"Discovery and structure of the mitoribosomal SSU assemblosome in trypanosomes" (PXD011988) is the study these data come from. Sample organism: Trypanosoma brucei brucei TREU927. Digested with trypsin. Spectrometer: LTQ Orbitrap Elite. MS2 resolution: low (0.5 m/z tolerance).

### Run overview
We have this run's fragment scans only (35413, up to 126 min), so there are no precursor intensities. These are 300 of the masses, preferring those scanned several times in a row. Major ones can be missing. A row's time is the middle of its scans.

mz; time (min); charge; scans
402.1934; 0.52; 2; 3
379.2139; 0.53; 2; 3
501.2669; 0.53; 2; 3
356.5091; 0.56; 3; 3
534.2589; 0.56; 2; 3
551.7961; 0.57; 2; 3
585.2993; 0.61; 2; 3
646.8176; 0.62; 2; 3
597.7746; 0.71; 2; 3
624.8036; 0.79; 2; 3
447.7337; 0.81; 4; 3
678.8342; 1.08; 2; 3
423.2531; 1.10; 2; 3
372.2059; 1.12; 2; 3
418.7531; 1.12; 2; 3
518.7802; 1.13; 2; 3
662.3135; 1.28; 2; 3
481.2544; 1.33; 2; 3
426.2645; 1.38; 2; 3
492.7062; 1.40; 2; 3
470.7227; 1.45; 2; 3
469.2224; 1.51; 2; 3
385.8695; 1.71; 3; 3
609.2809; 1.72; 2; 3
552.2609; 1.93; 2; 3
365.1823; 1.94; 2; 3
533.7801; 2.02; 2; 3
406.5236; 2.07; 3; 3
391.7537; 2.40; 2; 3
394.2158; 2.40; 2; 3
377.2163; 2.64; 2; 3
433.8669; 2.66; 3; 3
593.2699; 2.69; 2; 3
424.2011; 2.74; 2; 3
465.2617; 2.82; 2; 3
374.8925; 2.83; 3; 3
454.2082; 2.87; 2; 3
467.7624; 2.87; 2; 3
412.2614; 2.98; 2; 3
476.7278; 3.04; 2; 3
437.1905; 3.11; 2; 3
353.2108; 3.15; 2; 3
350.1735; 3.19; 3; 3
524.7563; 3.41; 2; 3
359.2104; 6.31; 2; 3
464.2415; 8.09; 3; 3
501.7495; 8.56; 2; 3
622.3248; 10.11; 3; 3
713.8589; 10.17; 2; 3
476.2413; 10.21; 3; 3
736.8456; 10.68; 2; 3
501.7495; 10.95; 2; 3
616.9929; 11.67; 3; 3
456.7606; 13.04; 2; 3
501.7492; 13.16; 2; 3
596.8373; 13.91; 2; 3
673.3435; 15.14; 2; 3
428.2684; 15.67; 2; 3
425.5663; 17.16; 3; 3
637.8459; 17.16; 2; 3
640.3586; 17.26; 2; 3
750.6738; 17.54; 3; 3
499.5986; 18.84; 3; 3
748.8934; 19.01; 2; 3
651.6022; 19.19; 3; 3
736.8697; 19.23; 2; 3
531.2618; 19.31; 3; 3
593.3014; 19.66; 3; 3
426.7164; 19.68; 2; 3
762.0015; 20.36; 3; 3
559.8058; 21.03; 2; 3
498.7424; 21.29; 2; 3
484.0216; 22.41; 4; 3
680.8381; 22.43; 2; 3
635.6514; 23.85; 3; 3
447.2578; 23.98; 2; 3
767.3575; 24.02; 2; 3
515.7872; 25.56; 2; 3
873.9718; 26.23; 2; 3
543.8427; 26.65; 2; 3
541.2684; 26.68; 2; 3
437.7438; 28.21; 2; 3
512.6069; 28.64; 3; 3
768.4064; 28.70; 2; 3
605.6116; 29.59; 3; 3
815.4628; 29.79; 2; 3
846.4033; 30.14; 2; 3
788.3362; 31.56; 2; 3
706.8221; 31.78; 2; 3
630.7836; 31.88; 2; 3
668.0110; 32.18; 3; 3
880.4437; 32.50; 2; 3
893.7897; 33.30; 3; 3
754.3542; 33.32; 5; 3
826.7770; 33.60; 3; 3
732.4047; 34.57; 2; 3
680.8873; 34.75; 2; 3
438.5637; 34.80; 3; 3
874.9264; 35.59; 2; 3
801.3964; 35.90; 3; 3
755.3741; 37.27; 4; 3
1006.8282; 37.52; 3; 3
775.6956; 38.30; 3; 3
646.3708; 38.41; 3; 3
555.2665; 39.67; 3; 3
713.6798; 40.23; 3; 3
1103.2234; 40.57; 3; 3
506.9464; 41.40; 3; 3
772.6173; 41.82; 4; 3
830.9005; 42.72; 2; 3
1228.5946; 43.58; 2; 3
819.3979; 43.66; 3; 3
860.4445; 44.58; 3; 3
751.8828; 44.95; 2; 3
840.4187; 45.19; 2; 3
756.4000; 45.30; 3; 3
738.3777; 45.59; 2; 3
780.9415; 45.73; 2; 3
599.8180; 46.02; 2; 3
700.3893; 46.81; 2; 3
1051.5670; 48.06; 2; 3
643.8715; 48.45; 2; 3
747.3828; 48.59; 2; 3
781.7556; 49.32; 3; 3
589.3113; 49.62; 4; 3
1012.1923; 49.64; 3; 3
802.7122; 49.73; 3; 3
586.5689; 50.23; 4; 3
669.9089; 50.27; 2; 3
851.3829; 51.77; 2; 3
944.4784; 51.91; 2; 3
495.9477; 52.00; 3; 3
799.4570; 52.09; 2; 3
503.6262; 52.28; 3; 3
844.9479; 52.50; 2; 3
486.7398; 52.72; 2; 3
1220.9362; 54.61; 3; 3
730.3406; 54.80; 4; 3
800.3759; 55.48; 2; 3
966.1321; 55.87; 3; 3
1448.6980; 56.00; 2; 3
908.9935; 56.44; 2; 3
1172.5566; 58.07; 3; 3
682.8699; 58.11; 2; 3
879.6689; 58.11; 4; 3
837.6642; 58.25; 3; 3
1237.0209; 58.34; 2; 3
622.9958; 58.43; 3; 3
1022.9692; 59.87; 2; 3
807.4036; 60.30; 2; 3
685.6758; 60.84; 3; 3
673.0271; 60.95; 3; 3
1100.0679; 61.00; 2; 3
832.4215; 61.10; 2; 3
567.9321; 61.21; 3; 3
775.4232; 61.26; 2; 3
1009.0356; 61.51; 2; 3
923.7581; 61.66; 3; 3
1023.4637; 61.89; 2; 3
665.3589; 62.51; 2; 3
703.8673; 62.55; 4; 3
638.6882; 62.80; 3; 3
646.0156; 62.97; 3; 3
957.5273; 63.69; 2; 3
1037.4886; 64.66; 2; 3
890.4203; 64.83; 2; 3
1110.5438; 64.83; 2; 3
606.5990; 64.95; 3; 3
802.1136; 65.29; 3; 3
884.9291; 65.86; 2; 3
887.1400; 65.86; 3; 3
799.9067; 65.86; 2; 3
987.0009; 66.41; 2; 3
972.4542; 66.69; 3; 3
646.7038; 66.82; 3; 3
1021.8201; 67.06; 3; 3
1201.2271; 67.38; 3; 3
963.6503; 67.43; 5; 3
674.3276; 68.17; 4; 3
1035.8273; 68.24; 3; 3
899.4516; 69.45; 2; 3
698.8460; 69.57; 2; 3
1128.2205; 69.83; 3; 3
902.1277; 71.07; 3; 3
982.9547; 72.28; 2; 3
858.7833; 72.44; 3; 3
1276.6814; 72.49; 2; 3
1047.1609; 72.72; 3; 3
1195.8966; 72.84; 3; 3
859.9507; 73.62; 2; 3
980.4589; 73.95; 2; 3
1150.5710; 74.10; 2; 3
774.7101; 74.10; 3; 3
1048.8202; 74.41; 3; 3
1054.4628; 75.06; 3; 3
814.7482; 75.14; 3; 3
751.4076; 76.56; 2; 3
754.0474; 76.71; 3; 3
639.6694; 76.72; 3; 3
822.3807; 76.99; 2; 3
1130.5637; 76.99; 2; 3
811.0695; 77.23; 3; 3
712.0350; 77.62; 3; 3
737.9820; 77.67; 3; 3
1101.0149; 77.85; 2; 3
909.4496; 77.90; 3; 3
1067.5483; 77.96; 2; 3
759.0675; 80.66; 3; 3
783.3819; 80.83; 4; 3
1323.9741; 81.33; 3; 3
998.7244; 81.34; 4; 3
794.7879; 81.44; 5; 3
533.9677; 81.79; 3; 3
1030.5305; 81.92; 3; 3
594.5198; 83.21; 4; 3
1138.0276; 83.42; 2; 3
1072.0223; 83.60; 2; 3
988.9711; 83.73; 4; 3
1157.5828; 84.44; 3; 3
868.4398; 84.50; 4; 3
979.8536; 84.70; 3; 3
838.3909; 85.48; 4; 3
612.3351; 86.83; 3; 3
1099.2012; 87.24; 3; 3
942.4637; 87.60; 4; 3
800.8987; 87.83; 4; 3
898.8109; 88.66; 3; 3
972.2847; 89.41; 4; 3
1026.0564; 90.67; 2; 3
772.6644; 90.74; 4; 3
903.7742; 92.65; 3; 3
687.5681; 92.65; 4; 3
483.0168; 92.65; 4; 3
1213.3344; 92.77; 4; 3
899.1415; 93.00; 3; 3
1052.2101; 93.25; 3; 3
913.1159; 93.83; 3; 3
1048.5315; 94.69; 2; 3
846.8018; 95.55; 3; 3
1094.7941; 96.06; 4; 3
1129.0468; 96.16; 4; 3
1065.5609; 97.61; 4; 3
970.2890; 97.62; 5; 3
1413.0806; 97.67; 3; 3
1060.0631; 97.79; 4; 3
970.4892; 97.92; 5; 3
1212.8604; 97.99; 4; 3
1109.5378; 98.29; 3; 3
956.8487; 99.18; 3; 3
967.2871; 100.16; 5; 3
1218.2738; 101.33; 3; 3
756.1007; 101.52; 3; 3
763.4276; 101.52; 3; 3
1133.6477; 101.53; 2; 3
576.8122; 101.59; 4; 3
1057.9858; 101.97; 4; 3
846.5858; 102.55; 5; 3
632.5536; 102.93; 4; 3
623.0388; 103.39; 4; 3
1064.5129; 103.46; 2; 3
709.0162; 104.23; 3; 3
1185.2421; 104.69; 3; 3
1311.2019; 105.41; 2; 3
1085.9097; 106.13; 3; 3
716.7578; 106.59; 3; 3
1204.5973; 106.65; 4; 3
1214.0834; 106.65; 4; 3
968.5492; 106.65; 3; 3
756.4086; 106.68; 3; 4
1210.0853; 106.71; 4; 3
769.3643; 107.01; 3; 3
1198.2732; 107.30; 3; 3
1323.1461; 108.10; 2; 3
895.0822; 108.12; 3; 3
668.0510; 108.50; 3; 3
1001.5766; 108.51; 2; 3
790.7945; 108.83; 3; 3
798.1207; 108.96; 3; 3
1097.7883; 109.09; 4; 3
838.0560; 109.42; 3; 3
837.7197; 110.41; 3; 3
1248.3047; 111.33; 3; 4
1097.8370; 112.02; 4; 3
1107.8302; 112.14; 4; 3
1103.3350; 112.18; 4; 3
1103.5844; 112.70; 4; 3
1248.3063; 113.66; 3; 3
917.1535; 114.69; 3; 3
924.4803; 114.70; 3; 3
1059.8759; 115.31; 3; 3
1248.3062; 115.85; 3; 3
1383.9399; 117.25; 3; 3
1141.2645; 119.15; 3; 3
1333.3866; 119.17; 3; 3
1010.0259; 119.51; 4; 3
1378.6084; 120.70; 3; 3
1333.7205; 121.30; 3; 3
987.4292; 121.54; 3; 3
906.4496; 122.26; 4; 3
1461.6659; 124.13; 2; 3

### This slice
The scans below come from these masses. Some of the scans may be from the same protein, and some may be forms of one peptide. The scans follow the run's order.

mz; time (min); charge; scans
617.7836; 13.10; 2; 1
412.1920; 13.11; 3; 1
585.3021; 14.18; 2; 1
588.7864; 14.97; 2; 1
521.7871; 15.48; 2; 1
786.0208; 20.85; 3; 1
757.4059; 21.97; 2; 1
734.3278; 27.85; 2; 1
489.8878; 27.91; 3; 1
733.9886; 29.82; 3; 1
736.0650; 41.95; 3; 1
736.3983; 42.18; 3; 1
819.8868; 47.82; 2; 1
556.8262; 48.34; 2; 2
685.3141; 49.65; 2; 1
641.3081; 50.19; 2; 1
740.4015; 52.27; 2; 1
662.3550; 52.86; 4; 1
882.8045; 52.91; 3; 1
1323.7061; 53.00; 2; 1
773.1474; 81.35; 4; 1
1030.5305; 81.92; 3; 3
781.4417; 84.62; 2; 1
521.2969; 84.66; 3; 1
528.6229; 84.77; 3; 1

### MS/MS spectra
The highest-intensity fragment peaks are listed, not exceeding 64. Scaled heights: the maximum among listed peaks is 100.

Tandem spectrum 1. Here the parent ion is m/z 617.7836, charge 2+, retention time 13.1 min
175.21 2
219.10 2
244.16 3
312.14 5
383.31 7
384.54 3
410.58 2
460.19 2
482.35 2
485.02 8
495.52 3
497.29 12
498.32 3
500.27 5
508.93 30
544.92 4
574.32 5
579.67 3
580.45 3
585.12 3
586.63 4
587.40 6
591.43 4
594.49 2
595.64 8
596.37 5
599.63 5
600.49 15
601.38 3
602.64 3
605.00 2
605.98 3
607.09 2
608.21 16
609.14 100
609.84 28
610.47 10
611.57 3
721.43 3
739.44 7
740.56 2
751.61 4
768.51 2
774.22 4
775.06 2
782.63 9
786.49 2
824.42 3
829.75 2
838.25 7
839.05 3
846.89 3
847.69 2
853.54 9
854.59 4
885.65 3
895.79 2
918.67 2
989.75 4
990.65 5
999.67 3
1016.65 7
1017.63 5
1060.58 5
Ion assignments: 175.21 (y1); 219.10 (b2); 383.31 (y3); 497.29 (y4); 498.32 (y4 iso1); 508.93 (y8 2+); 574.32 (y9 2+); 608.21 (b5-NH3); 609.14 (precursor-H2O 2+); 610.47 (y5); 611.57 (y5 iso1); 739.44 (y6); 740.56 (y6 iso1); 824.42 (a7); 853.54 (y7); 854.59 (y7 iso1); 1016.65 (y8); 1017.63 (y8 iso1); 1060.58 (b9)
Call: SMYNELNAHR, 0.99
From: Uncharacterized protein (Tb10.70.3790, Q38BN8)

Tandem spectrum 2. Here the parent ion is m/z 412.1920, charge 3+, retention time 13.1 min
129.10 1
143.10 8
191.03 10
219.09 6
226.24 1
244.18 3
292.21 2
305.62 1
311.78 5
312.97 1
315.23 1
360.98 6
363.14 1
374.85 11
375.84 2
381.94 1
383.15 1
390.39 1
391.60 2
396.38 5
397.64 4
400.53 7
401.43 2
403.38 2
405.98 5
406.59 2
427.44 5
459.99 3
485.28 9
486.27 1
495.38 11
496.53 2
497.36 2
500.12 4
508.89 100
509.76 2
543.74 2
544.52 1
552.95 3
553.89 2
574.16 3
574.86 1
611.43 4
Ion assignments: 191.03 (a2); 219.09 (b2); 427.44 (y7 2+); 508.89 (y8 2+)
Call: SMYNELNAHR, 0.99
From: Uncharacterized protein (Tb10.70.3790, Q38BN8)

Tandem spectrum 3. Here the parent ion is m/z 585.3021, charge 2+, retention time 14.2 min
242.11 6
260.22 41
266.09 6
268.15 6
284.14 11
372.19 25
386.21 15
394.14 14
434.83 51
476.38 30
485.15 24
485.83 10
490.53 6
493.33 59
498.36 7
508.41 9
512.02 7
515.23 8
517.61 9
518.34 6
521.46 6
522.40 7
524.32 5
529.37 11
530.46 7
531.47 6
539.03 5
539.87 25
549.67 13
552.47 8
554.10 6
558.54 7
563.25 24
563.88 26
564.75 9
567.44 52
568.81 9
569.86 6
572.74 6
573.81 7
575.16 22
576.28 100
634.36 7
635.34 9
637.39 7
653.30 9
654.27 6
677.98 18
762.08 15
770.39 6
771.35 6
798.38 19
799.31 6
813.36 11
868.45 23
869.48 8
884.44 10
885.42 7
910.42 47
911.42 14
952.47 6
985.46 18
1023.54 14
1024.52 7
Ion assignments: 242.11 (y2-H2O); 260.22 (y2); 284.14 (b3-H2O); 386.21 (y6 2+); 434.83 (y7 2+); 476.38 (y8-H2O 2+); 576.28 (precursor-H2O 2+); 634.36 (y5); 635.34 (b6); 771.35 (y6); 868.45 (y7); 869.48 (y7 iso1); 910.42 (b8); 911.42 (b8 iso1); 952.47 (y8-NH3); 1023.54 (b9); 1024.52 (b9 iso1)
Call: LSTPHVC(+57.02)DIK, 0.99
From: Uncharacterized protein (Tb10.70.3790, Q38BN8)

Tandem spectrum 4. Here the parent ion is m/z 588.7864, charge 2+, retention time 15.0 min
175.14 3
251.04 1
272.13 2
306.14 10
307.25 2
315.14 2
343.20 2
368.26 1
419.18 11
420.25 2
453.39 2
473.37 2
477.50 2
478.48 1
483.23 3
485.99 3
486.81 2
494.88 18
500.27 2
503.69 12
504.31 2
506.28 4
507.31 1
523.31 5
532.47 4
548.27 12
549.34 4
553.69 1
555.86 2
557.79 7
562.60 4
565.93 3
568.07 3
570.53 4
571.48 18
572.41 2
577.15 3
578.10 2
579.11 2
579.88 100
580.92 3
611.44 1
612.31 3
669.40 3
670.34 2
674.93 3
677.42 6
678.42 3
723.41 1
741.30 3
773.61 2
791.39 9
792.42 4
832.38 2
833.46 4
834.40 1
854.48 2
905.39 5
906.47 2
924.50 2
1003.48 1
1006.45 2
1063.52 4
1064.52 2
Ion assignments: 175.14 (y1); 272.13 (b3); 306.14 (y2); 419.18 (y3); 420.25 (y3 iso1); 483.23 (b5-NH3); 494.88 (y8-H2O 2+); 500.27 (b5); 503.69 (y8 2+); 548.27 (y4); 549.34 (y4 iso1); 579.88 (precursor-H2O 2+); 612.31 (b6-NH3); 677.42 (y5); 678.42 (y5 iso1); 741.30 (b7-NH3); 791.39 (y6); 792.42 (y6 iso1); 905.39 (y7); 906.47 (y7 iso1); 1006.45 (y8); 1063.52 (y9); 1064.52 (y9 iso1)
Call: LGTNNEEIMR, 0.99
From: Uncharacterized protein (Tb10.70.3790, Q38BN8)

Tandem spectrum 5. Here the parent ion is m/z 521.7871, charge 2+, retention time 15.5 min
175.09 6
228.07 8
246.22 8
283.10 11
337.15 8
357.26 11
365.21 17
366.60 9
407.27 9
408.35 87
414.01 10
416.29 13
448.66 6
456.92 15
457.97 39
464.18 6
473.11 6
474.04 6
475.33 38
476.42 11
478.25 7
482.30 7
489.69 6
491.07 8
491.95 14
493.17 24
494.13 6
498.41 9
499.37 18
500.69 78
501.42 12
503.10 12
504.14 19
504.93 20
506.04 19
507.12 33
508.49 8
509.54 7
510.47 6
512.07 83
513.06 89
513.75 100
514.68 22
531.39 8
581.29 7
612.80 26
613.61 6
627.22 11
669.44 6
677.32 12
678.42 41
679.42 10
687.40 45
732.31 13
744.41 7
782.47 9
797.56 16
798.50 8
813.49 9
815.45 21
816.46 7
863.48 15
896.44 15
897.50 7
Ion assignments: 228.07 (b3); 246.22 (y2); 337.15 (a4); 365.21 (b4); 408.35 (y7 2+); 416.29 (y4); 457.97 (y8 2+); 513.06 (precursor-H2O 2+); 513.75 (precursor-NH3 2+); 531.39 (y5); 627.22 (b6); 678.42 (y6); 679.42 (y6 iso1); 815.45 (y7); 816.46 (y7 iso1); 896.44 (b9)
Call: GAVHFDAVVK, 0.99
From: Uncharacterized protein (Tb10.70.3790, Q38BN8)

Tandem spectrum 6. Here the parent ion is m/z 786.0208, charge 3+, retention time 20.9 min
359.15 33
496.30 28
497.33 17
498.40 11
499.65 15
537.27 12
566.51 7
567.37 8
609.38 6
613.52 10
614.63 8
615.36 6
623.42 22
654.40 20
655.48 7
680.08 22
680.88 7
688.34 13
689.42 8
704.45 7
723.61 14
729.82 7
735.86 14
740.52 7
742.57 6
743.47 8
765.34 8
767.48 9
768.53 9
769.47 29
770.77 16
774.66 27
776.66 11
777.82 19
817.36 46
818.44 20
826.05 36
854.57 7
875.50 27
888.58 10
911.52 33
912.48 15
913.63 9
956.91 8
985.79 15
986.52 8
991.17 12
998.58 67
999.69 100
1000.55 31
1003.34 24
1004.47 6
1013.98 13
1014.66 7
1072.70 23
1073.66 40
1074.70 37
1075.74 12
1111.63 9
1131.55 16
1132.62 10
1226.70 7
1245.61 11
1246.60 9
Ion assignments: 359.15 (y3); 496.30 (y4); 499.65 (y10 2+); 566.51 (b9 2+); 567.37 (y5); 613.52 (y12 2+); 623.42 (b10 2+); 654.40 (y6); 655.48 (y6 iso1); 680.08 (b11 2+); 688.34 (b6); 723.61 (b12 2+); 770.77 (y14 2+); 817.36 (b7); 818.44 (b7 iso1); 826.05 (y15-H2O 2+); 854.57 (y8); 911.52 (y9); 912.48 (y9 iso1); 998.58 (y10); 999.69 (b18 2+); 1003.34 (b8); 1004.47 (b8 iso1); 1111.63 (y11); 1131.55 (b9); 1132.62 (b9 iso1); 1245.61 (b10); 1246.60 (b10 iso1)
Call: RDEESAEWQNISGAESAHPSR, 0.99
From: Uncharacterized protein (Tb10.70.3790, Q38BN8)

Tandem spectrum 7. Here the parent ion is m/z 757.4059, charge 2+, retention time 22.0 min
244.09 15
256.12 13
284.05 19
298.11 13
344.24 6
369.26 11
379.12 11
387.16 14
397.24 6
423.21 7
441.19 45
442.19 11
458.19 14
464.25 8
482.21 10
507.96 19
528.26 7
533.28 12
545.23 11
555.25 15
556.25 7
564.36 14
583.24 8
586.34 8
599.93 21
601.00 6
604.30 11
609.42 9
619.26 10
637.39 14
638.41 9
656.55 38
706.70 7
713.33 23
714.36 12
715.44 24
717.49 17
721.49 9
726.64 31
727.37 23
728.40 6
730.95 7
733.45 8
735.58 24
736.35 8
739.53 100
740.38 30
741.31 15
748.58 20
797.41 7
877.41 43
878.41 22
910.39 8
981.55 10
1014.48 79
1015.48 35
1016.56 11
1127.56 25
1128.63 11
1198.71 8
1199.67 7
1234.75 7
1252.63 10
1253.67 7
Ion assignments: 244.09 (y2); 298.11 (b3-H2O); 369.26 (b4-H2O); 387.16 (b4); 482.21 (b5-H2O); 507.96 (y9 2+); 533.28 (y5); 564.36 (y10 2+); 586.34 (y6-H2O); 599.93 (y11 2+); 604.30 (y6); 609.42 (a6); 619.26 (b6-H2O); 637.39 (b6); 656.55 (y12 2+); 717.49 (y7); 748.58 (precursor-H2O 2+); 797.41 (b7); 877.41 (y8); 878.41 (y8 iso1); 910.39 (b8); 981.55 (b9); 1014.48 (y9); 1015.48 (y9 iso1); 1127.56 (y10); 1128.63 (y10 iso1); 1198.71 (y11); 1199.67 (y11 iso1); 1252.63 (b12-H2O); 1253.67 (b12-H2O iso1)
Call: TTLALHC(+57.02)LATSTPK, 0.99
From: Uncharacterized protein (Tb10.70.3790, Q38BN8)

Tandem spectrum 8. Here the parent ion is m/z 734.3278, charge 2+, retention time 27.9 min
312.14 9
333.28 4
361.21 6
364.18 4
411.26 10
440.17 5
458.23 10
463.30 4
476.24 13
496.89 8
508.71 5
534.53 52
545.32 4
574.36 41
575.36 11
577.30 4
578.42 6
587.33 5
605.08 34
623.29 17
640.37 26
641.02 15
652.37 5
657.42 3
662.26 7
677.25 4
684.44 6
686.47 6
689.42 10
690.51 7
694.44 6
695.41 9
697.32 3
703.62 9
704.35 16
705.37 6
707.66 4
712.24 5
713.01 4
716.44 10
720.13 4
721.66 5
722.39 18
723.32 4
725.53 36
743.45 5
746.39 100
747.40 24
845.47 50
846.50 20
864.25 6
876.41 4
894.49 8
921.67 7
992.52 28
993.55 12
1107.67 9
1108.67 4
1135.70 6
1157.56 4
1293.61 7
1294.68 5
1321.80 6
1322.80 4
Ion assignments: 312.14 (y2); 333.28 (a4); 361.21 (b4); 411.26 (y3); 458.23 (b5-H2O); 476.24 (b5); 496.89 (y8 2+); 574.36 (y4); 575.36 (y4 iso1); 605.08 (y10 2+); 623.29 (b6); 689.42 (y5); 694.44 (a7); 704.35 (b7-H2O); 705.37 (b7-H2O iso1); 722.39 (b7); 723.32 (b7 iso1); 725.53 (precursor-H2O 2+); 746.39 (y6); 747.40 (y6 iso1); 845.47 (y7); 846.50 (y7 iso1); 876.41 (b9-H2O); 894.49 (b9); 992.52 (y8); 993.55 (y8 iso1); 1107.67 (y9); 1108.67 (y9 iso1); 1293.61 (b12); 1294.68 (b12 iso1)
Call: SGDTDFVGDYVHR, 0.99
From: Uncharacterized protein (Tb10.70.3790, Q38BN8)

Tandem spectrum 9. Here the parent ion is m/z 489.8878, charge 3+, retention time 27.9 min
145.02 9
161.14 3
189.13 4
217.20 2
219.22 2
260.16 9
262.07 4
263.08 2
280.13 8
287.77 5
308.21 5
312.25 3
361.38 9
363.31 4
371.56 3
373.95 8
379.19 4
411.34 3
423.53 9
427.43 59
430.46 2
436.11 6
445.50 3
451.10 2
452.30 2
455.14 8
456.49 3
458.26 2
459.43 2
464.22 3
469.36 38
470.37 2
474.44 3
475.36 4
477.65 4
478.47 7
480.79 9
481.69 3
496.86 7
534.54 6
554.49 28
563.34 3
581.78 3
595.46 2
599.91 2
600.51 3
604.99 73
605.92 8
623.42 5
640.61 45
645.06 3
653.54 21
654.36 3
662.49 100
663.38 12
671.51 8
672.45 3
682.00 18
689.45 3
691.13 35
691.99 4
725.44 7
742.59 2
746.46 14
Same neutral mass as scan 8, in a different charge state and at about the same time. The peaks in common include scan 8's b4, b6, y3, y5, y6, y8 2+ and y10 2+.
Ion assignments: 145.02 (b2); 260.16 (b3); 361.38 (b4); 373.95 (y6 2+); 411.34 (y3); 423.53 (y7 2+); 458.26 (b5-H2O); 496.86 (y8 2+); 554.49 (y9 2+); 604.99 (y10 2+); 623.42 (b6); 653.54 (y11-H2O 2+); 662.49 (y11 2+); 671.51 (y5-H2O); 682.00 (y12-H2O 2+); 689.45 (y5); 691.13 (y12 2+); 746.46 (y6)
Call: SGDTDFVGDYVHR, 0.99
From: Uncharacterized protein (Tb10.70.3790, Q38BN8)

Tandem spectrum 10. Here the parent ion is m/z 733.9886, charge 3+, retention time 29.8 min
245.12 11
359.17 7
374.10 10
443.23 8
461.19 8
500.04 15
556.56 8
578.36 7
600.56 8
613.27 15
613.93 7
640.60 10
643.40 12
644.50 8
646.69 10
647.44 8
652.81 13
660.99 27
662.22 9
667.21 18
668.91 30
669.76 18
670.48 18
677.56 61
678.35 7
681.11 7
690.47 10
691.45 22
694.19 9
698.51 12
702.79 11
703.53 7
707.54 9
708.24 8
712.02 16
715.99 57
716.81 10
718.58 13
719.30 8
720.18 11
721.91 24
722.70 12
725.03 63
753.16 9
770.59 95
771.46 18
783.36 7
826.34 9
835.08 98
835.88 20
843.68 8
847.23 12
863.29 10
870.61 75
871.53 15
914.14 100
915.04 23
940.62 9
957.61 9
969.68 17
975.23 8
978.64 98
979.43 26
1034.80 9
Relative to scan 6, the neutral mass is about 156.10 Da lighter. The peaks in common include scan 6's y3, y10 2+, y12 2+ and y14 2+. Shifted by that mass: scan 6's b8 to 847.23 (b7 here), b9 to 975.23 (b8 here).
Ion assignments: 245.12 (b2); 359.17 (y3); 374.10 (b3); 443.23 (b4-H2O); 461.19 (b4); 500.04 (y10 2+); 556.56 (y11 2+); 613.27 (y12 2+); 652.81 (y18 3+); 677.56 (y13 2+); 770.59 (y14 2+); 783.36 (y7); 835.08 (y15 2+); 847.23 (b7); 870.61 (y16 2+); 914.14 (y17 2+); 975.23 (b8); 978.64 (y18 2+)
Call: DEESAEWQNISGAESAHPSR, 0.99
From: Uncharacterized protein (Tb10.70.3790, Q38BN8)

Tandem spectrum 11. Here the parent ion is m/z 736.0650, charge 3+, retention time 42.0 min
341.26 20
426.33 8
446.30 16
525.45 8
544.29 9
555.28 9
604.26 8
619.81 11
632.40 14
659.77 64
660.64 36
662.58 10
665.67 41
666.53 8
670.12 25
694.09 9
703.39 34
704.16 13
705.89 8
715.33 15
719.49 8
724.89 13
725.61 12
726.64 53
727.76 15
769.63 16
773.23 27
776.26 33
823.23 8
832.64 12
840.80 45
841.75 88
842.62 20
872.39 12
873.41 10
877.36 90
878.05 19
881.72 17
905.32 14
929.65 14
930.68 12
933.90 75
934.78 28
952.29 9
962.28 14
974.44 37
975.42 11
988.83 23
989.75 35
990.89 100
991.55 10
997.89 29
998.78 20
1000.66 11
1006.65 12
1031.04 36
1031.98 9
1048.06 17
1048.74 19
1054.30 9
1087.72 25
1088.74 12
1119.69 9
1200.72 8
Ion assignments: 341.26 (b3); 426.33 (a4); 446.30 (y3); 525.45 (b5); 544.29 (y9 2+); 604.26 (b12 2+); 632.40 (y5); 662.58 (b6); 665.67 (y18 3+); 694.09 (y12 2+); 703.39 (y19 3+); 715.33 (b7-H2O); 719.49 (b14 2+); 769.63 (y6); 773.23 (y14 2+); 841.75 (y15 2+); 877.36 (y16 2+); 929.65 (y7); 933.90 (y17 2+); 974.44 (b18 2+); 997.89 (y18 2+); 1000.66 (y8); 1006.65 (b10); 1054.30 (y19 2+); 1087.72 (y9); 1088.74 (y9 iso1); 1119.69 (b11); 1200.72 (y10)
Call: VLQLAHASSVISAC(+57.02)HSVWLK, 0.99
From: Uncharacterized protein (Tb10.70.3790, Q38BN8)

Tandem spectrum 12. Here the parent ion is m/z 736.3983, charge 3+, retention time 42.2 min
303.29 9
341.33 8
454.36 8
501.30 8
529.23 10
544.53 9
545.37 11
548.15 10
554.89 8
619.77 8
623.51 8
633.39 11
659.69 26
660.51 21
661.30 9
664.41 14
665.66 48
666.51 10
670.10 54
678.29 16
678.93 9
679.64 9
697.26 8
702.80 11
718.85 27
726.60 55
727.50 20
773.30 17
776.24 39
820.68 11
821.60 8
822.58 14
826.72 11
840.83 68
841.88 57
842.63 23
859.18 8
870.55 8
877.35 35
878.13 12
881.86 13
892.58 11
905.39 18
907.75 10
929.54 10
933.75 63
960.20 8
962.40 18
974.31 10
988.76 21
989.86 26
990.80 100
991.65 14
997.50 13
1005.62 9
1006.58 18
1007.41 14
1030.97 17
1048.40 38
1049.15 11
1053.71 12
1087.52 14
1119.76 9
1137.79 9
Ion assignments: 341.33 (b3); 545.37 (y4); 554.89 (b16 3+); 665.66 (y18 3+); 773.30 (y14 2+); 822.58 (b16-H2O 2+); 877.35 (y16 2+); 929.54 (y7); 933.75 (y17 2+); 974.31 (b18 2+); 997.50 (y18 2+); 1006.58 (b10); 1007.41 (b10 iso1); 1087.52 (y9); 1119.76 (b11)
Call: VLQLAHASSVISAC(+57.02)HSVWLK with an M+1 precursor, 0.99
From: Uncharacterized protein (Tb10.70.3790, Q38BN8)

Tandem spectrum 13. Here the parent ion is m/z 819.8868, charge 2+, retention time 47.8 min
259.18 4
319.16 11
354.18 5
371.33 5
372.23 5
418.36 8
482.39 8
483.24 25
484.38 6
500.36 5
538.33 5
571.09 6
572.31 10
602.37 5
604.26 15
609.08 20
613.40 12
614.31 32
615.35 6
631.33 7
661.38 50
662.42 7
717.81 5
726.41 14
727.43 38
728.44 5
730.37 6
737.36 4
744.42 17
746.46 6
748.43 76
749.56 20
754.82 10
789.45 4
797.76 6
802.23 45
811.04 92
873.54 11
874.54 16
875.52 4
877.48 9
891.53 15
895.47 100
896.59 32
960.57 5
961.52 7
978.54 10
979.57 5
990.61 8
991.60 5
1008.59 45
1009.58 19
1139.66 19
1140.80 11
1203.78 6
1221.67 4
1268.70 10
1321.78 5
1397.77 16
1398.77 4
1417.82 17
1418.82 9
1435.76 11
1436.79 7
Ion assignments: 319.16 (y3); 354.18 (b3-NH3); 371.33 (b3); 418.36 (y4); 482.39 (b4-H2O); 483.24 (b4-NH3); 484.38 (b4-NH3 iso1); 500.36 (b4); 604.26 (y6); 613.40 (b5-H2O); 614.31 (b5-NH3); 615.35 (b5-NH3 iso1); 631.33 (b5); 661.38 (y7); 662.42 (y7 iso1); 726.41 (b6-H2O); 727.43 (b6-NH3); 728.44 (b6-NH3 iso1); 730.37 (y8-H2O); 744.42 (b6); 748.43 (y8); 749.56 (y8 iso1); 811.04 (precursor-H2O 2+); 873.54 (b7-H2O); 874.54 (b7-NH3); 875.52 (b7-NH3 iso1); 877.48 (y9-H2O); 891.53 (b7); 895.47 (y9); 896.59 (y9 iso1); 960.57 (b8-H2O); 961.52 (b8-NH3); 978.54 (b8); 979.57 (b8 iso1); 990.61 (y10-H2O); 1008.59 (y10); 1009.58 (y10 iso1); 1139.66 (y11); 1140.80 (y11 iso1); 1221.67 (b11); 1268.70 (y12); 1397.77 (y13); 1398.77 (y13 iso1); 1417.82 (b13-H2O); 1418.82 (b13-H2O iso1); 1435.76 (b13); 1436.79 (b13 iso1)
Call: QLEEMLFSGGEVDGK, 0.99
From: Uncharacterized protein (Tb10.70.3790, Q38BN8)

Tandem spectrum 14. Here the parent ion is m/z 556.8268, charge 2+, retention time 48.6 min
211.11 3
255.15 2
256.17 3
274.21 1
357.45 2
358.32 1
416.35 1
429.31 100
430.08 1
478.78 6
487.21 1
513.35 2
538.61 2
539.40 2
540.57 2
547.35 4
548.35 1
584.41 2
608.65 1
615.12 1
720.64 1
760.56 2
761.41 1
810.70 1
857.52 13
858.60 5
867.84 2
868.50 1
Ion assignments: 429.31 (y7 2+); 478.78 (y8 2+); 760.56 (y6); 857.52 (y7); 858.60 (y7 iso1)
Call: VGVPPIFEVR, 0.90
From: Uncharacterized protein (Tb10.70.3790, Q38BN8)

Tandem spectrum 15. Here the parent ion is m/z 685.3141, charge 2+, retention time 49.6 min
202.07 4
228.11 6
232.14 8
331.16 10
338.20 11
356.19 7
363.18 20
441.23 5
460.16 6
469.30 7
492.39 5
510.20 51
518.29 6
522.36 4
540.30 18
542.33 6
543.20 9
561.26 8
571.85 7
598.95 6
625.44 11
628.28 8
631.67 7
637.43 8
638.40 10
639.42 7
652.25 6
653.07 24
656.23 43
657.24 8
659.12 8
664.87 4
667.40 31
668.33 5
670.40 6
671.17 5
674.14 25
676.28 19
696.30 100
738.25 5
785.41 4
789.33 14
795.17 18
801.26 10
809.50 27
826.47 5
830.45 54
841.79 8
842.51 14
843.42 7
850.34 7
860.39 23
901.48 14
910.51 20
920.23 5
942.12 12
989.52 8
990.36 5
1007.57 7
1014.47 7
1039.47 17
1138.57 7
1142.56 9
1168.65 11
Ion assignments: 202.07 (b2); 232.14 (y2); 331.16 (b3); 363.18 (y3); 460.16 (b4); 510.20 (y4); 543.20 (b5-H2O); 561.26 (b5); 628.28 (y10 2+); 656.23 (b6-H2O); 676.28 (precursor-H2O 2+); 696.30 (y5); 809.50 (y6); 860.39 (b7); 910.51 (y7); 989.52 (b8-H2O); 1007.57 (b8); 1039.47 (y8); 1138.57 (b9); 1168.65 (y9)
Call: NSEETIWFMGR, 0.99
From: Uncharacterized protein (Tb10.70.3790, Q38BN8)

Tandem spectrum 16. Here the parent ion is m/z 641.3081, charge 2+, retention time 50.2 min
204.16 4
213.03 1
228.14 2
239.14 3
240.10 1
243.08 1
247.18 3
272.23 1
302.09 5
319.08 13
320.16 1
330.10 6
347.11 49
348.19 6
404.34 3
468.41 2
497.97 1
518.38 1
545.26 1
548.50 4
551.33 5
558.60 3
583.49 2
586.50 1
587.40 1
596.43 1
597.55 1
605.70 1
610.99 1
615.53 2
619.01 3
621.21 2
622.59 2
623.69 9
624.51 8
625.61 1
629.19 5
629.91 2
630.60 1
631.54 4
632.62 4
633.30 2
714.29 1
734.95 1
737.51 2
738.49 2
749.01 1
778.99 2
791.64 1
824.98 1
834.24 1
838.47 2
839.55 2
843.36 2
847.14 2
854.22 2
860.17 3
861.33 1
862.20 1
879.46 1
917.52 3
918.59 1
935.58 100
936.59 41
Ion assignments: 228.14 (y2-H2O); 319.08 (a2); 347.11 (b2 or y3); 404.34 (y4); 548.50 (y9 2+); 551.33 (y5); 838.47 (y7); 935.58 (y8); 936.59 (y8 iso1)
Call: WC(+57.02)PTWFGTVK, 0.99
From: Uncharacterized protein (Tb10.70.3790, Q38BN8)

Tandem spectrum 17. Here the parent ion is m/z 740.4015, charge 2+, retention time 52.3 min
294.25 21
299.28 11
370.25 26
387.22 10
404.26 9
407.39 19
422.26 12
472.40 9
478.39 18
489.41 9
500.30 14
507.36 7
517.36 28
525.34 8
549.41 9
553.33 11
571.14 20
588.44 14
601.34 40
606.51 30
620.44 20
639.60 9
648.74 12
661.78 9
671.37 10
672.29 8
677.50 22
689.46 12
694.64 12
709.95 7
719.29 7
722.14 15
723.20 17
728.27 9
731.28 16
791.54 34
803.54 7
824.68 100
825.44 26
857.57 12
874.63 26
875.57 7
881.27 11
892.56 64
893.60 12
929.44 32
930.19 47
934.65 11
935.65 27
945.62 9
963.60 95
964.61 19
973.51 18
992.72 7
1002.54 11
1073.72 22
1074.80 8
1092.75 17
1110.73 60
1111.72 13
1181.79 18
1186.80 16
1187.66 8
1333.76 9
Ion assignments: 294.25 (y2); 299.28 (b3); 370.25 (b4); 407.39 (y3); 478.39 (y4); 489.41 (a5); 500.30 (b5-NH3); 517.36 (b5); 549.41 (y5); 588.44 (b6); 606.51 (y6); 671.37 (b7-H2O); 677.50 (y7); 689.46 (b7); 791.54 (y8); 803.54 (b8); 857.57 (b9-NH3); 874.63 (b9); 892.56 (y9); 893.60 (y9 iso1); 945.62 (y10-H2O); 963.60 (y10); 964.61 (y10 iso1); 1002.54 (b11); 1073.72 (b12); 1074.80 (b12 iso1); 1110.73 (y11); 1111.72 (y11 iso1); 1181.79 (y12); 1186.80 (b13); 1187.66 (b13 iso1); 1333.76 (b14)
Call: ALNAFATNAGAALFK, 0.99
From: Uncharacterized protein (Tb10.70.3790, Q38BN8)

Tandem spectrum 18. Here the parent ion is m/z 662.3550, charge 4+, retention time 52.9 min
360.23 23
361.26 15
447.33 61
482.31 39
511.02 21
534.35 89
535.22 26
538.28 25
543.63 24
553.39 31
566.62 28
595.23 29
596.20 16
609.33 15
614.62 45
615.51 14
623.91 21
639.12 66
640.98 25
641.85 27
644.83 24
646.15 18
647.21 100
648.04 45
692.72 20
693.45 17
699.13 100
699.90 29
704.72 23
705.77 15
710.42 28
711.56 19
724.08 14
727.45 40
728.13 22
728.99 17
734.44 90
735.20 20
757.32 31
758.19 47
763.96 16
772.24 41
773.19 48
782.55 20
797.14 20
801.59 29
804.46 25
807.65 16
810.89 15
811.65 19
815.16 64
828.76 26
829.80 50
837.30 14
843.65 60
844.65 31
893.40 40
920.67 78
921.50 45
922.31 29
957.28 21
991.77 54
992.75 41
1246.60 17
Ion assignments: 360.23 (y4); 447.33 (y5); 534.35 (y6); 535.22 (y6 iso1); 553.39 (b15 3+); 566.62 (b10 2+); 647.21 (y7); 648.04 (y7 iso1); 734.44 (y8); 772.24 (b14 2+); 807.65 (y24 3+); 893.40 (b16 2+); 957.28 (b18 2+); 991.77 (b19-H2O 2+)
Call: LIGLEHFHIAPESVIQGASISSGGAR, 0.99
From: Uncharacterized protein (Tb10.70.3790, Q38BN8)

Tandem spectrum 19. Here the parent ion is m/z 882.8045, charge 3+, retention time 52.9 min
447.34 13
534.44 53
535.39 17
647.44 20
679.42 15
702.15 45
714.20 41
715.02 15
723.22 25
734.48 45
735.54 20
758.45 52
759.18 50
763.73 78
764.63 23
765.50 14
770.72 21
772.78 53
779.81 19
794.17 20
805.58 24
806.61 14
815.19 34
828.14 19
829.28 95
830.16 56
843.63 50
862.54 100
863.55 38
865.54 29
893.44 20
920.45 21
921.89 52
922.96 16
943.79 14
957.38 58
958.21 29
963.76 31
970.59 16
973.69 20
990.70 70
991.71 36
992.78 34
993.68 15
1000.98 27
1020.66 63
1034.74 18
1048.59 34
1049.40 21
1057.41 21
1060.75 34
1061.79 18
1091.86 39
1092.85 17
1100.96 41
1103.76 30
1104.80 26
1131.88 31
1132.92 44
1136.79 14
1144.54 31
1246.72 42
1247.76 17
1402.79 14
Same neutral mass as scan 18, in a different charge state and at about the same time. Shared peaks include that scan's b16 2+, b18 2+, y5, y6, y7 and y8.
Ion assignments: 447.34 (y5); 534.44 (y6); 535.39 (y6 iso1); 647.44 (y7); 679.42 (b12 2+); 723.22 (b13 2+); 734.48 (y8); 735.54 (y8 iso1); 758.45 (y16 2+); 772.78 (b14 2+); 794.17 (y17 2+); 805.58 (y9); 806.61 (y9 iso1); 829.28 (b15 2+); 862.54 (y10); 863.55 (y10 iso1); 893.44 (b16 2+); 921.89 (b17 2+); 957.38 (b18 2+); 990.70 (y11); 991.71 (y11 iso1); 1000.98 (b19 2+); 1057.41 (b20 2+); 1060.75 (b9); 1061.79 (b9 iso1); 1100.96 (b21 2+); 1103.76 (y12); 1104.80 (y12 iso1); 1131.88 (b10); 1144.54 (b22 2+)
Call: LIGLEHFHIAPESVIQGASISSGGAR, 0.99
From: Uncharacterized protein (Tb10.70.3790, Q38BN8)

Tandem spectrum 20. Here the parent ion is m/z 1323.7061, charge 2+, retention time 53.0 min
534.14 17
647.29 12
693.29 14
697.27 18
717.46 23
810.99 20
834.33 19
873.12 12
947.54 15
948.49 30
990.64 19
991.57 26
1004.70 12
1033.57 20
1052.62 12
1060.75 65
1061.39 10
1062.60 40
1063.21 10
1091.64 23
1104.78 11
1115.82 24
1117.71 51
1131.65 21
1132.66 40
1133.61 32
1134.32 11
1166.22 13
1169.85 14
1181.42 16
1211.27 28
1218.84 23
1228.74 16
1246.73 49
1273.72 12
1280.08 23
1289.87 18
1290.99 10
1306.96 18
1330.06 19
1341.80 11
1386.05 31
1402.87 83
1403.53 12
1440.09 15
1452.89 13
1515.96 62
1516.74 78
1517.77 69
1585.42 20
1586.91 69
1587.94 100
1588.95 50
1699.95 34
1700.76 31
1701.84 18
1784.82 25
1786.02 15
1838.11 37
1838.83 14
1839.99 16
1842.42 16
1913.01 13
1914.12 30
Same neutral mass as scan 19, in a different charge state and at about the same time. The peaks in common include scan 19's b9, b10, y6, y7 and y11.
Ion assignments: 534.14 (y6); 647.29 (y7); 717.46 (y8-NH3); 947.54 (b8); 990.64 (y11); 1060.75 (b9); 1061.39 (y21 2+); 1131.65 (b10); 1228.74 (b11); 1289.87 (y14); 1290.99 (y14 iso1); 1515.96 (y16); 1586.91 (y17); 1699.95 (y18); 1700.76 (y18 iso1); 1913.01 (b18)
Call: LIGLEHFHIAPESVIQGASISSGGAR, 0.90
From: Uncharacterized protein (Tb10.70.3790, Q38BN8)

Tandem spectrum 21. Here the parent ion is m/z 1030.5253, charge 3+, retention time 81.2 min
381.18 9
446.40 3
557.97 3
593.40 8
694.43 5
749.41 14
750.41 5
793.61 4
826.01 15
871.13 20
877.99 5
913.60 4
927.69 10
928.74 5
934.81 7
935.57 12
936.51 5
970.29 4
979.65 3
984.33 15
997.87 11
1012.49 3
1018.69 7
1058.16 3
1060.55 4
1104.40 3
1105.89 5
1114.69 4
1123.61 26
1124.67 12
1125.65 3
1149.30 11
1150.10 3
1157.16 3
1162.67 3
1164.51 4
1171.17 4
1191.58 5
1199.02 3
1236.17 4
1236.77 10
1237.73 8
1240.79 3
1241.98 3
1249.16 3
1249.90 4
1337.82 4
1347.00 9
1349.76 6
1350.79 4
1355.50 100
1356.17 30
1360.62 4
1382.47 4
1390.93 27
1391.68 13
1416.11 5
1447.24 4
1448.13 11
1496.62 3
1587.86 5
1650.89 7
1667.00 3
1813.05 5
Ion assignments: 381.18 (b4); 446.40 (y4); 557.97 (b11 2+); 593.40 (y5); 694.43 (b7); 749.41 (y7); 750.41 (y7 iso1); 871.13 (b16 2+); 927.69 (b17 2+ or y25 3+); 935.57 (y8); 936.51 (y8 iso1); 979.65 (y17-H2O 2+); 984.33 (b18 2+); 997.87 (y27 3+); 1114.69 (b11); 1123.61 (y10); 1124.67 (y10 iso1); 1149.30 (y20 2+); 1171.17 (b21 2+); 1236.77 (y11); 1237.73 (y11 iso1); 1249.16 (b23 2+); 1349.76 (y12); 1350.79 (y12 iso1); 1355.50 (y24 2+); 1390.93 (y25 2+); 1447.24 (y26 2+); 1813.05 (y16)
Call: VPLAPSEVSPHYFSNDLLSTWGVFGELK, 0.99
From: Uncharacterized protein (Tb10.70.3790, Q38BN8)

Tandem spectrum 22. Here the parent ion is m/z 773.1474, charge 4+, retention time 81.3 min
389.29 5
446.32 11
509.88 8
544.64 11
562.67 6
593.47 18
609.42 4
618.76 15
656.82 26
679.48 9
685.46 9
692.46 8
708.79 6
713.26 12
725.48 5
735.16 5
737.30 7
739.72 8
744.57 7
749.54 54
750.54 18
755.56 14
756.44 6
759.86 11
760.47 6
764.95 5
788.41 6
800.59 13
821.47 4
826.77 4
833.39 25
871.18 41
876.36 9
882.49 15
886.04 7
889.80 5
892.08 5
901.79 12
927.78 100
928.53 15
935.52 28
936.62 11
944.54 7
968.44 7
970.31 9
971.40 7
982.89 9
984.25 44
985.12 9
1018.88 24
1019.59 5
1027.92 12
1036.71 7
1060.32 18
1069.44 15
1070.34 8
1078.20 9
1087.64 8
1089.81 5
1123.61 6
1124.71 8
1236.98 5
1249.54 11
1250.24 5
Same neutral mass as scan 21, in a different charge state and at about the same time. Shared peaks include that scan's b16 2+, b18 2+, b23 2+, y4, y5, y7, y8 and y10.
Ion assignments: 389.29 (y3); 446.32 (y4); 593.47 (y5); 692.46 (y6); 713.26 (b13 2+); 749.54 (y7); 750.54 (y7 iso1); 833.39 (y15 2+); 871.18 (b16 2+); 927.78 (b17 2+ or y25 3+); 935.52 (y8); 936.62 (y8 iso1); 984.25 (b18 2+); 1019.59 (y9-NH3); 1027.92 (b19 2+); 1036.71 (y9); 1078.20 (b20 2+); 1123.61 (y10); 1249.54 (b23 2+)
Call: VPLAPSEVSPHYFSNDLLSTWGVFGELK, 0.90
From: Uncharacterized protein (Tb10.70.3790, Q38BN8)

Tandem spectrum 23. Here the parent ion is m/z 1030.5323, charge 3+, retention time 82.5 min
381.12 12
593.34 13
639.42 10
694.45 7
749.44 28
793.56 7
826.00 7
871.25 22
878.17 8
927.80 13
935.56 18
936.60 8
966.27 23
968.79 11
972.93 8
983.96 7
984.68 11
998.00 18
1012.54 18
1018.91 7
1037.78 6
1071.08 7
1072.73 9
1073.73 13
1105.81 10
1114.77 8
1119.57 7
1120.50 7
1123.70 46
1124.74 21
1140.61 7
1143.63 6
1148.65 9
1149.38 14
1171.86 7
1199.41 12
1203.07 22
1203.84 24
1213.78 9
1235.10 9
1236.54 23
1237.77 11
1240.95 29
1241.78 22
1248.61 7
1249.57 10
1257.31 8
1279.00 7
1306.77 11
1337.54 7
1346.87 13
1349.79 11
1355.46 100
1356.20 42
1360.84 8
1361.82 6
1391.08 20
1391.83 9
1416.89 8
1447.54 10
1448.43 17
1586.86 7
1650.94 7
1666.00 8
The same neutral mass as scan 22, at another charge. Shared peaks include that scan's b16 2+, b18 2+, y5, y7, y8 and y10.
Ion assignments: 381.12 (b4); 593.34 (y5); 639.42 (b12 2+); 694.45 (b7); 749.44 (y7); 793.56 (b8); 871.25 (b16 2+); 927.80 (b17 2+ or y25 3+); 935.56 (y8); 936.60 (y8 iso1); 983.96 (b18 2+); 1105.81 (y19 2+); 1114.77 (b11); 1123.70 (y10); 1124.74 (y10 iso1); 1149.38 (y20 2+); 1236.54 (y11); 1249.57 (b23 2+ or a12); 1306.77 (y23 2+); 1349.79 (y12); 1355.46 (y24 2+); 1391.08 (y25 2+); 1447.54 (y26 2+); 1666.00 (y15)
Call: VPLAPSEVSPHYFSNDLLSTWGVFGELK, 0.90
From: Uncharacterized protein (Tb10.70.3790, Q38BN8)

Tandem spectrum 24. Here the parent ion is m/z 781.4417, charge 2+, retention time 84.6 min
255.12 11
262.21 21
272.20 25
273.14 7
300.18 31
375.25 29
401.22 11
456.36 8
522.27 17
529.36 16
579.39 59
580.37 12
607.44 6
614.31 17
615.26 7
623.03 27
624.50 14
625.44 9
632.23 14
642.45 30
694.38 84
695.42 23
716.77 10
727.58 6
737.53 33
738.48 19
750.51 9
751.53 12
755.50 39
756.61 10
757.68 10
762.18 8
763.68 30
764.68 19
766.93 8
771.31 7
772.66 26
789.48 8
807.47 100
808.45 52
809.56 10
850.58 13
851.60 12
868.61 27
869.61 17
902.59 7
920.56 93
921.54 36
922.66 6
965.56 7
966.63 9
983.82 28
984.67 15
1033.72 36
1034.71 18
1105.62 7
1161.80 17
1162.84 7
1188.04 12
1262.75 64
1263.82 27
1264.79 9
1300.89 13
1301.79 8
Ion assignments: 262.21 (y2); 272.20 (a2); 300.18 (b2); 375.25 (y3); 401.22 (b3); 522.27 (y4); 529.36 (b4); 579.39 (y5); 580.37 (y5 iso1); 623.03 (y11-H2O 2+); 624.50 (b5-H2O); 642.45 (b5); 694.38 (y6); 695.42 (y6 iso1); 727.58 (a6); 737.53 (b6-H2O); 755.50 (b6); 756.61 (b6 iso1); 772.66 (precursor-H2O 2+); 789.48 (y7-H2O); 807.47 (y7); 808.45 (y7 iso1); 850.58 (b7-H2O); 868.61 (b7); 869.61 (b7 iso1); 902.59 (y8-H2O); 920.56 (y8); 921.54 (y8 iso1); 965.56 (b8-H2O); 966.63 (b8-NH3); 1033.72 (y9); 1034.71 (y9 iso1); 1161.80 (y10); 1162.84 (y10 iso1); 1262.75 (y11); 1263.82 (y11 iso1); 1300.89 (b11); 1301.79 (b11 iso1)
Call: WLTQLLLDGFISR, 0.99
From: Uncharacterized protein (Tb10.70.3790, Q38BN8)

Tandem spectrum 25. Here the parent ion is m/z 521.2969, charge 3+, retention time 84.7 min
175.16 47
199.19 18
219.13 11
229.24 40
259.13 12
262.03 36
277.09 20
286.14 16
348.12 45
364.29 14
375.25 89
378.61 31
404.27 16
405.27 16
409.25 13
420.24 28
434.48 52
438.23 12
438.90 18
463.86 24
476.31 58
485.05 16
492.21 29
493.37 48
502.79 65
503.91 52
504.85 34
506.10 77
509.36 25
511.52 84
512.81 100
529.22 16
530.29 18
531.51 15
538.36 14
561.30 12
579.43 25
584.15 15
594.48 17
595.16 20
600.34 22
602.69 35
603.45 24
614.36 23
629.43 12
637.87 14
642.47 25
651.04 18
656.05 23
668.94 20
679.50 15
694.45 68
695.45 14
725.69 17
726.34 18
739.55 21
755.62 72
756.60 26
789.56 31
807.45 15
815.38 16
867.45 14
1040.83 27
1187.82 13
Same neutral mass as scan 24, at another charge and at about the same time. Shared peaks include scan 24's b4, b5, b6, y3, y5 and y7.
Ion assignments: 175.16 (y1); 262.03 (y2 or y4 2+); 348.12 (y6 2+); 375.25 (y3); 378.61 (b6 2+); 404.27 (y7 2+); 529.22 (b4); 561.30 (y5-H2O); 579.43 (y5); 594.48 (b10 2+); 642.47 (b5); 651.04 (b11 2+); 694.45 (y6 or b12 2+); 755.62 (b6); 756.60 (b6 iso1); 807.45 (y7); 1040.83 (b9); 1187.82 (b10)
Call: WLTQLLLDGFISR, 0.99
From: Uncharacterized protein (Tb10.70.3790, Q38BN8)

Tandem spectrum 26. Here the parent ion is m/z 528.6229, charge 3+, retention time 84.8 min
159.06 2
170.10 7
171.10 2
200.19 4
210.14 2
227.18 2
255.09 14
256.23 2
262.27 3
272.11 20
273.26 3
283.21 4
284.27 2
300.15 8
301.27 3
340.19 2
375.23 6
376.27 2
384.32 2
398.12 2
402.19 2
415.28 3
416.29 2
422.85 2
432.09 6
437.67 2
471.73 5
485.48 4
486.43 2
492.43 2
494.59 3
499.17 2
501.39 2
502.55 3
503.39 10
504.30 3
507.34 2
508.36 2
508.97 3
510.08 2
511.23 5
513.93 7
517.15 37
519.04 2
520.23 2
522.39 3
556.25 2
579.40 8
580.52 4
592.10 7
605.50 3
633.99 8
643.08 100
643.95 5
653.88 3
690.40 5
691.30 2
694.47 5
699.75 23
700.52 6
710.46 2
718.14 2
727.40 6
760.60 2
Against scan 25, the neutral mass is about 21.98 Da heavier. Recurring here: scan 25's y3 and y5. Moved by the same mass, divided by the ion's charge: that scan's y7 2+ to 415.28.
Ion assignments: 272.11 (a2); 300.15 (b2); 375.23 (y3); 376.27 (y3 iso1); 415.28 (y7 2+); 471.73 (y8 2+); 503.39 (b8 2+); 511.23 (b4-H2O); 522.39 (y4); 579.40 (y5); 580.52 (y5 iso1); 643.08 (y11 2+); 699.75 (y12 2+)
Call: WLTQLLLDGFISR with a sodium ion in place of a proton (+21.982 Da); the site is not settled, 0.90
From: Uncharacterized protein (Tb10.70.3790, Q38BN8)

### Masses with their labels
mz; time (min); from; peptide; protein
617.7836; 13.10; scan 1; SMYNELNAHR; Uncharacterized protein (Q38BN8)
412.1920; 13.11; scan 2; SMYNELNAHR; Uncharacterized protein (Q38BN8)
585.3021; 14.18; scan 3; LSTPHVC(+57.02)DIK; Uncharacterized protein (Q38BN8)
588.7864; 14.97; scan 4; LGTNNEEIMR; Uncharacterized protein (Q38BN8)
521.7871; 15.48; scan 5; GAVHFDAVVK; Uncharacterized protein (Q38BN8)
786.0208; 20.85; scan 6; RDEESAEWQNISGAESAHPSR; Uncharacterized protein (Q38BN8)
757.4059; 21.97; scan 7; TTLALHC(+57.02)LATSTPK; Uncharacterized protein (Q38BN8)
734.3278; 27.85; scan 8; SGDTDFVGDYVHR; Uncharacterized protein (Q38BN8)
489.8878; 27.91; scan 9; SGDTDFVGDYVHR; Uncharacterized protein (Q38BN8)
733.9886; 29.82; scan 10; DEESAEWQNISGAESAHPSR; Uncharacterized protein (Q38BN8)
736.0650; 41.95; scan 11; VLQLAHASSVISAC(+57.02)HSVWLK; Uncharacterized protein (Q38BN8)
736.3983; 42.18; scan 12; VLQLAHASSVISAC(+57.02)HSVWLK with an M+1 precursor; Uncharacterized protein (Q38BN8)
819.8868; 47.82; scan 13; QLEEMLFSGGEVDGK; Uncharacterized protein (Q38BN8)
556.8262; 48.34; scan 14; VGVPPIFEVR; Uncharacterized protein (Q38BN8)
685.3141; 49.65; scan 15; NSEETIWFMGR; Uncharacterized protein (Q38BN8)
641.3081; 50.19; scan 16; WC(+57.02)PTWFGTVK; Uncharacterized protein (Q38BN8)
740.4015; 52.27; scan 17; ALNAFATNAGAALFK; Uncharacterized protein (Q38BN8)
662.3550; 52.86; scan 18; LIGLEHFHIAPESVIQGASISSGGAR; Uncharacterized protein (Q38BN8)
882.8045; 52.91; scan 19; LIGLEHFHIAPESVIQGASISSGGAR; Uncharacterized protein (Q38BN8)
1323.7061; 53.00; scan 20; LIGLEHFHIAPESVIQGASISSGGAR; Uncharacterized protein (Q38BN8)
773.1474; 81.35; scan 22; VPLAPSEVSPHYFSNDLLSTWGVFGELK; Uncharacterized protein (Q38BN8)
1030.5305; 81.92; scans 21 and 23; VPLAPSEVSPHYFSNDLLSTWGVFGELK; Uncharacterized protein (Q38BN8)
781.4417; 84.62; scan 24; WLTQLLLDGFISR; Uncharacterized protein (Q38BN8)
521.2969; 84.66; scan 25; WLTQLLLDGFISR; Uncharacterized protein (Q38BN8)
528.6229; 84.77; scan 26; WLTQLLLDGFISR + a sodium ion in place of a proton (+21.982 Da) (site open); Uncharacterized protein (Q38BN8)

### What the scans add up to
- Scans 1, 2, 3, 4, 5, 6, 7, 8, 9, 10, 11, 12, 13, 14, 15, 16, 17, 18, 19, 20, 21, 22, 23, 24, 25 and 26: 17 peptides of Uncharacterized protein (Tb10.70.3790, Q38BN8). These scans cover residues 30-39, 59-68, 124-157, 182-242, 265-278, 281-306, 353-363, 378-387, 422-436 and 443-487 of its 498 residues.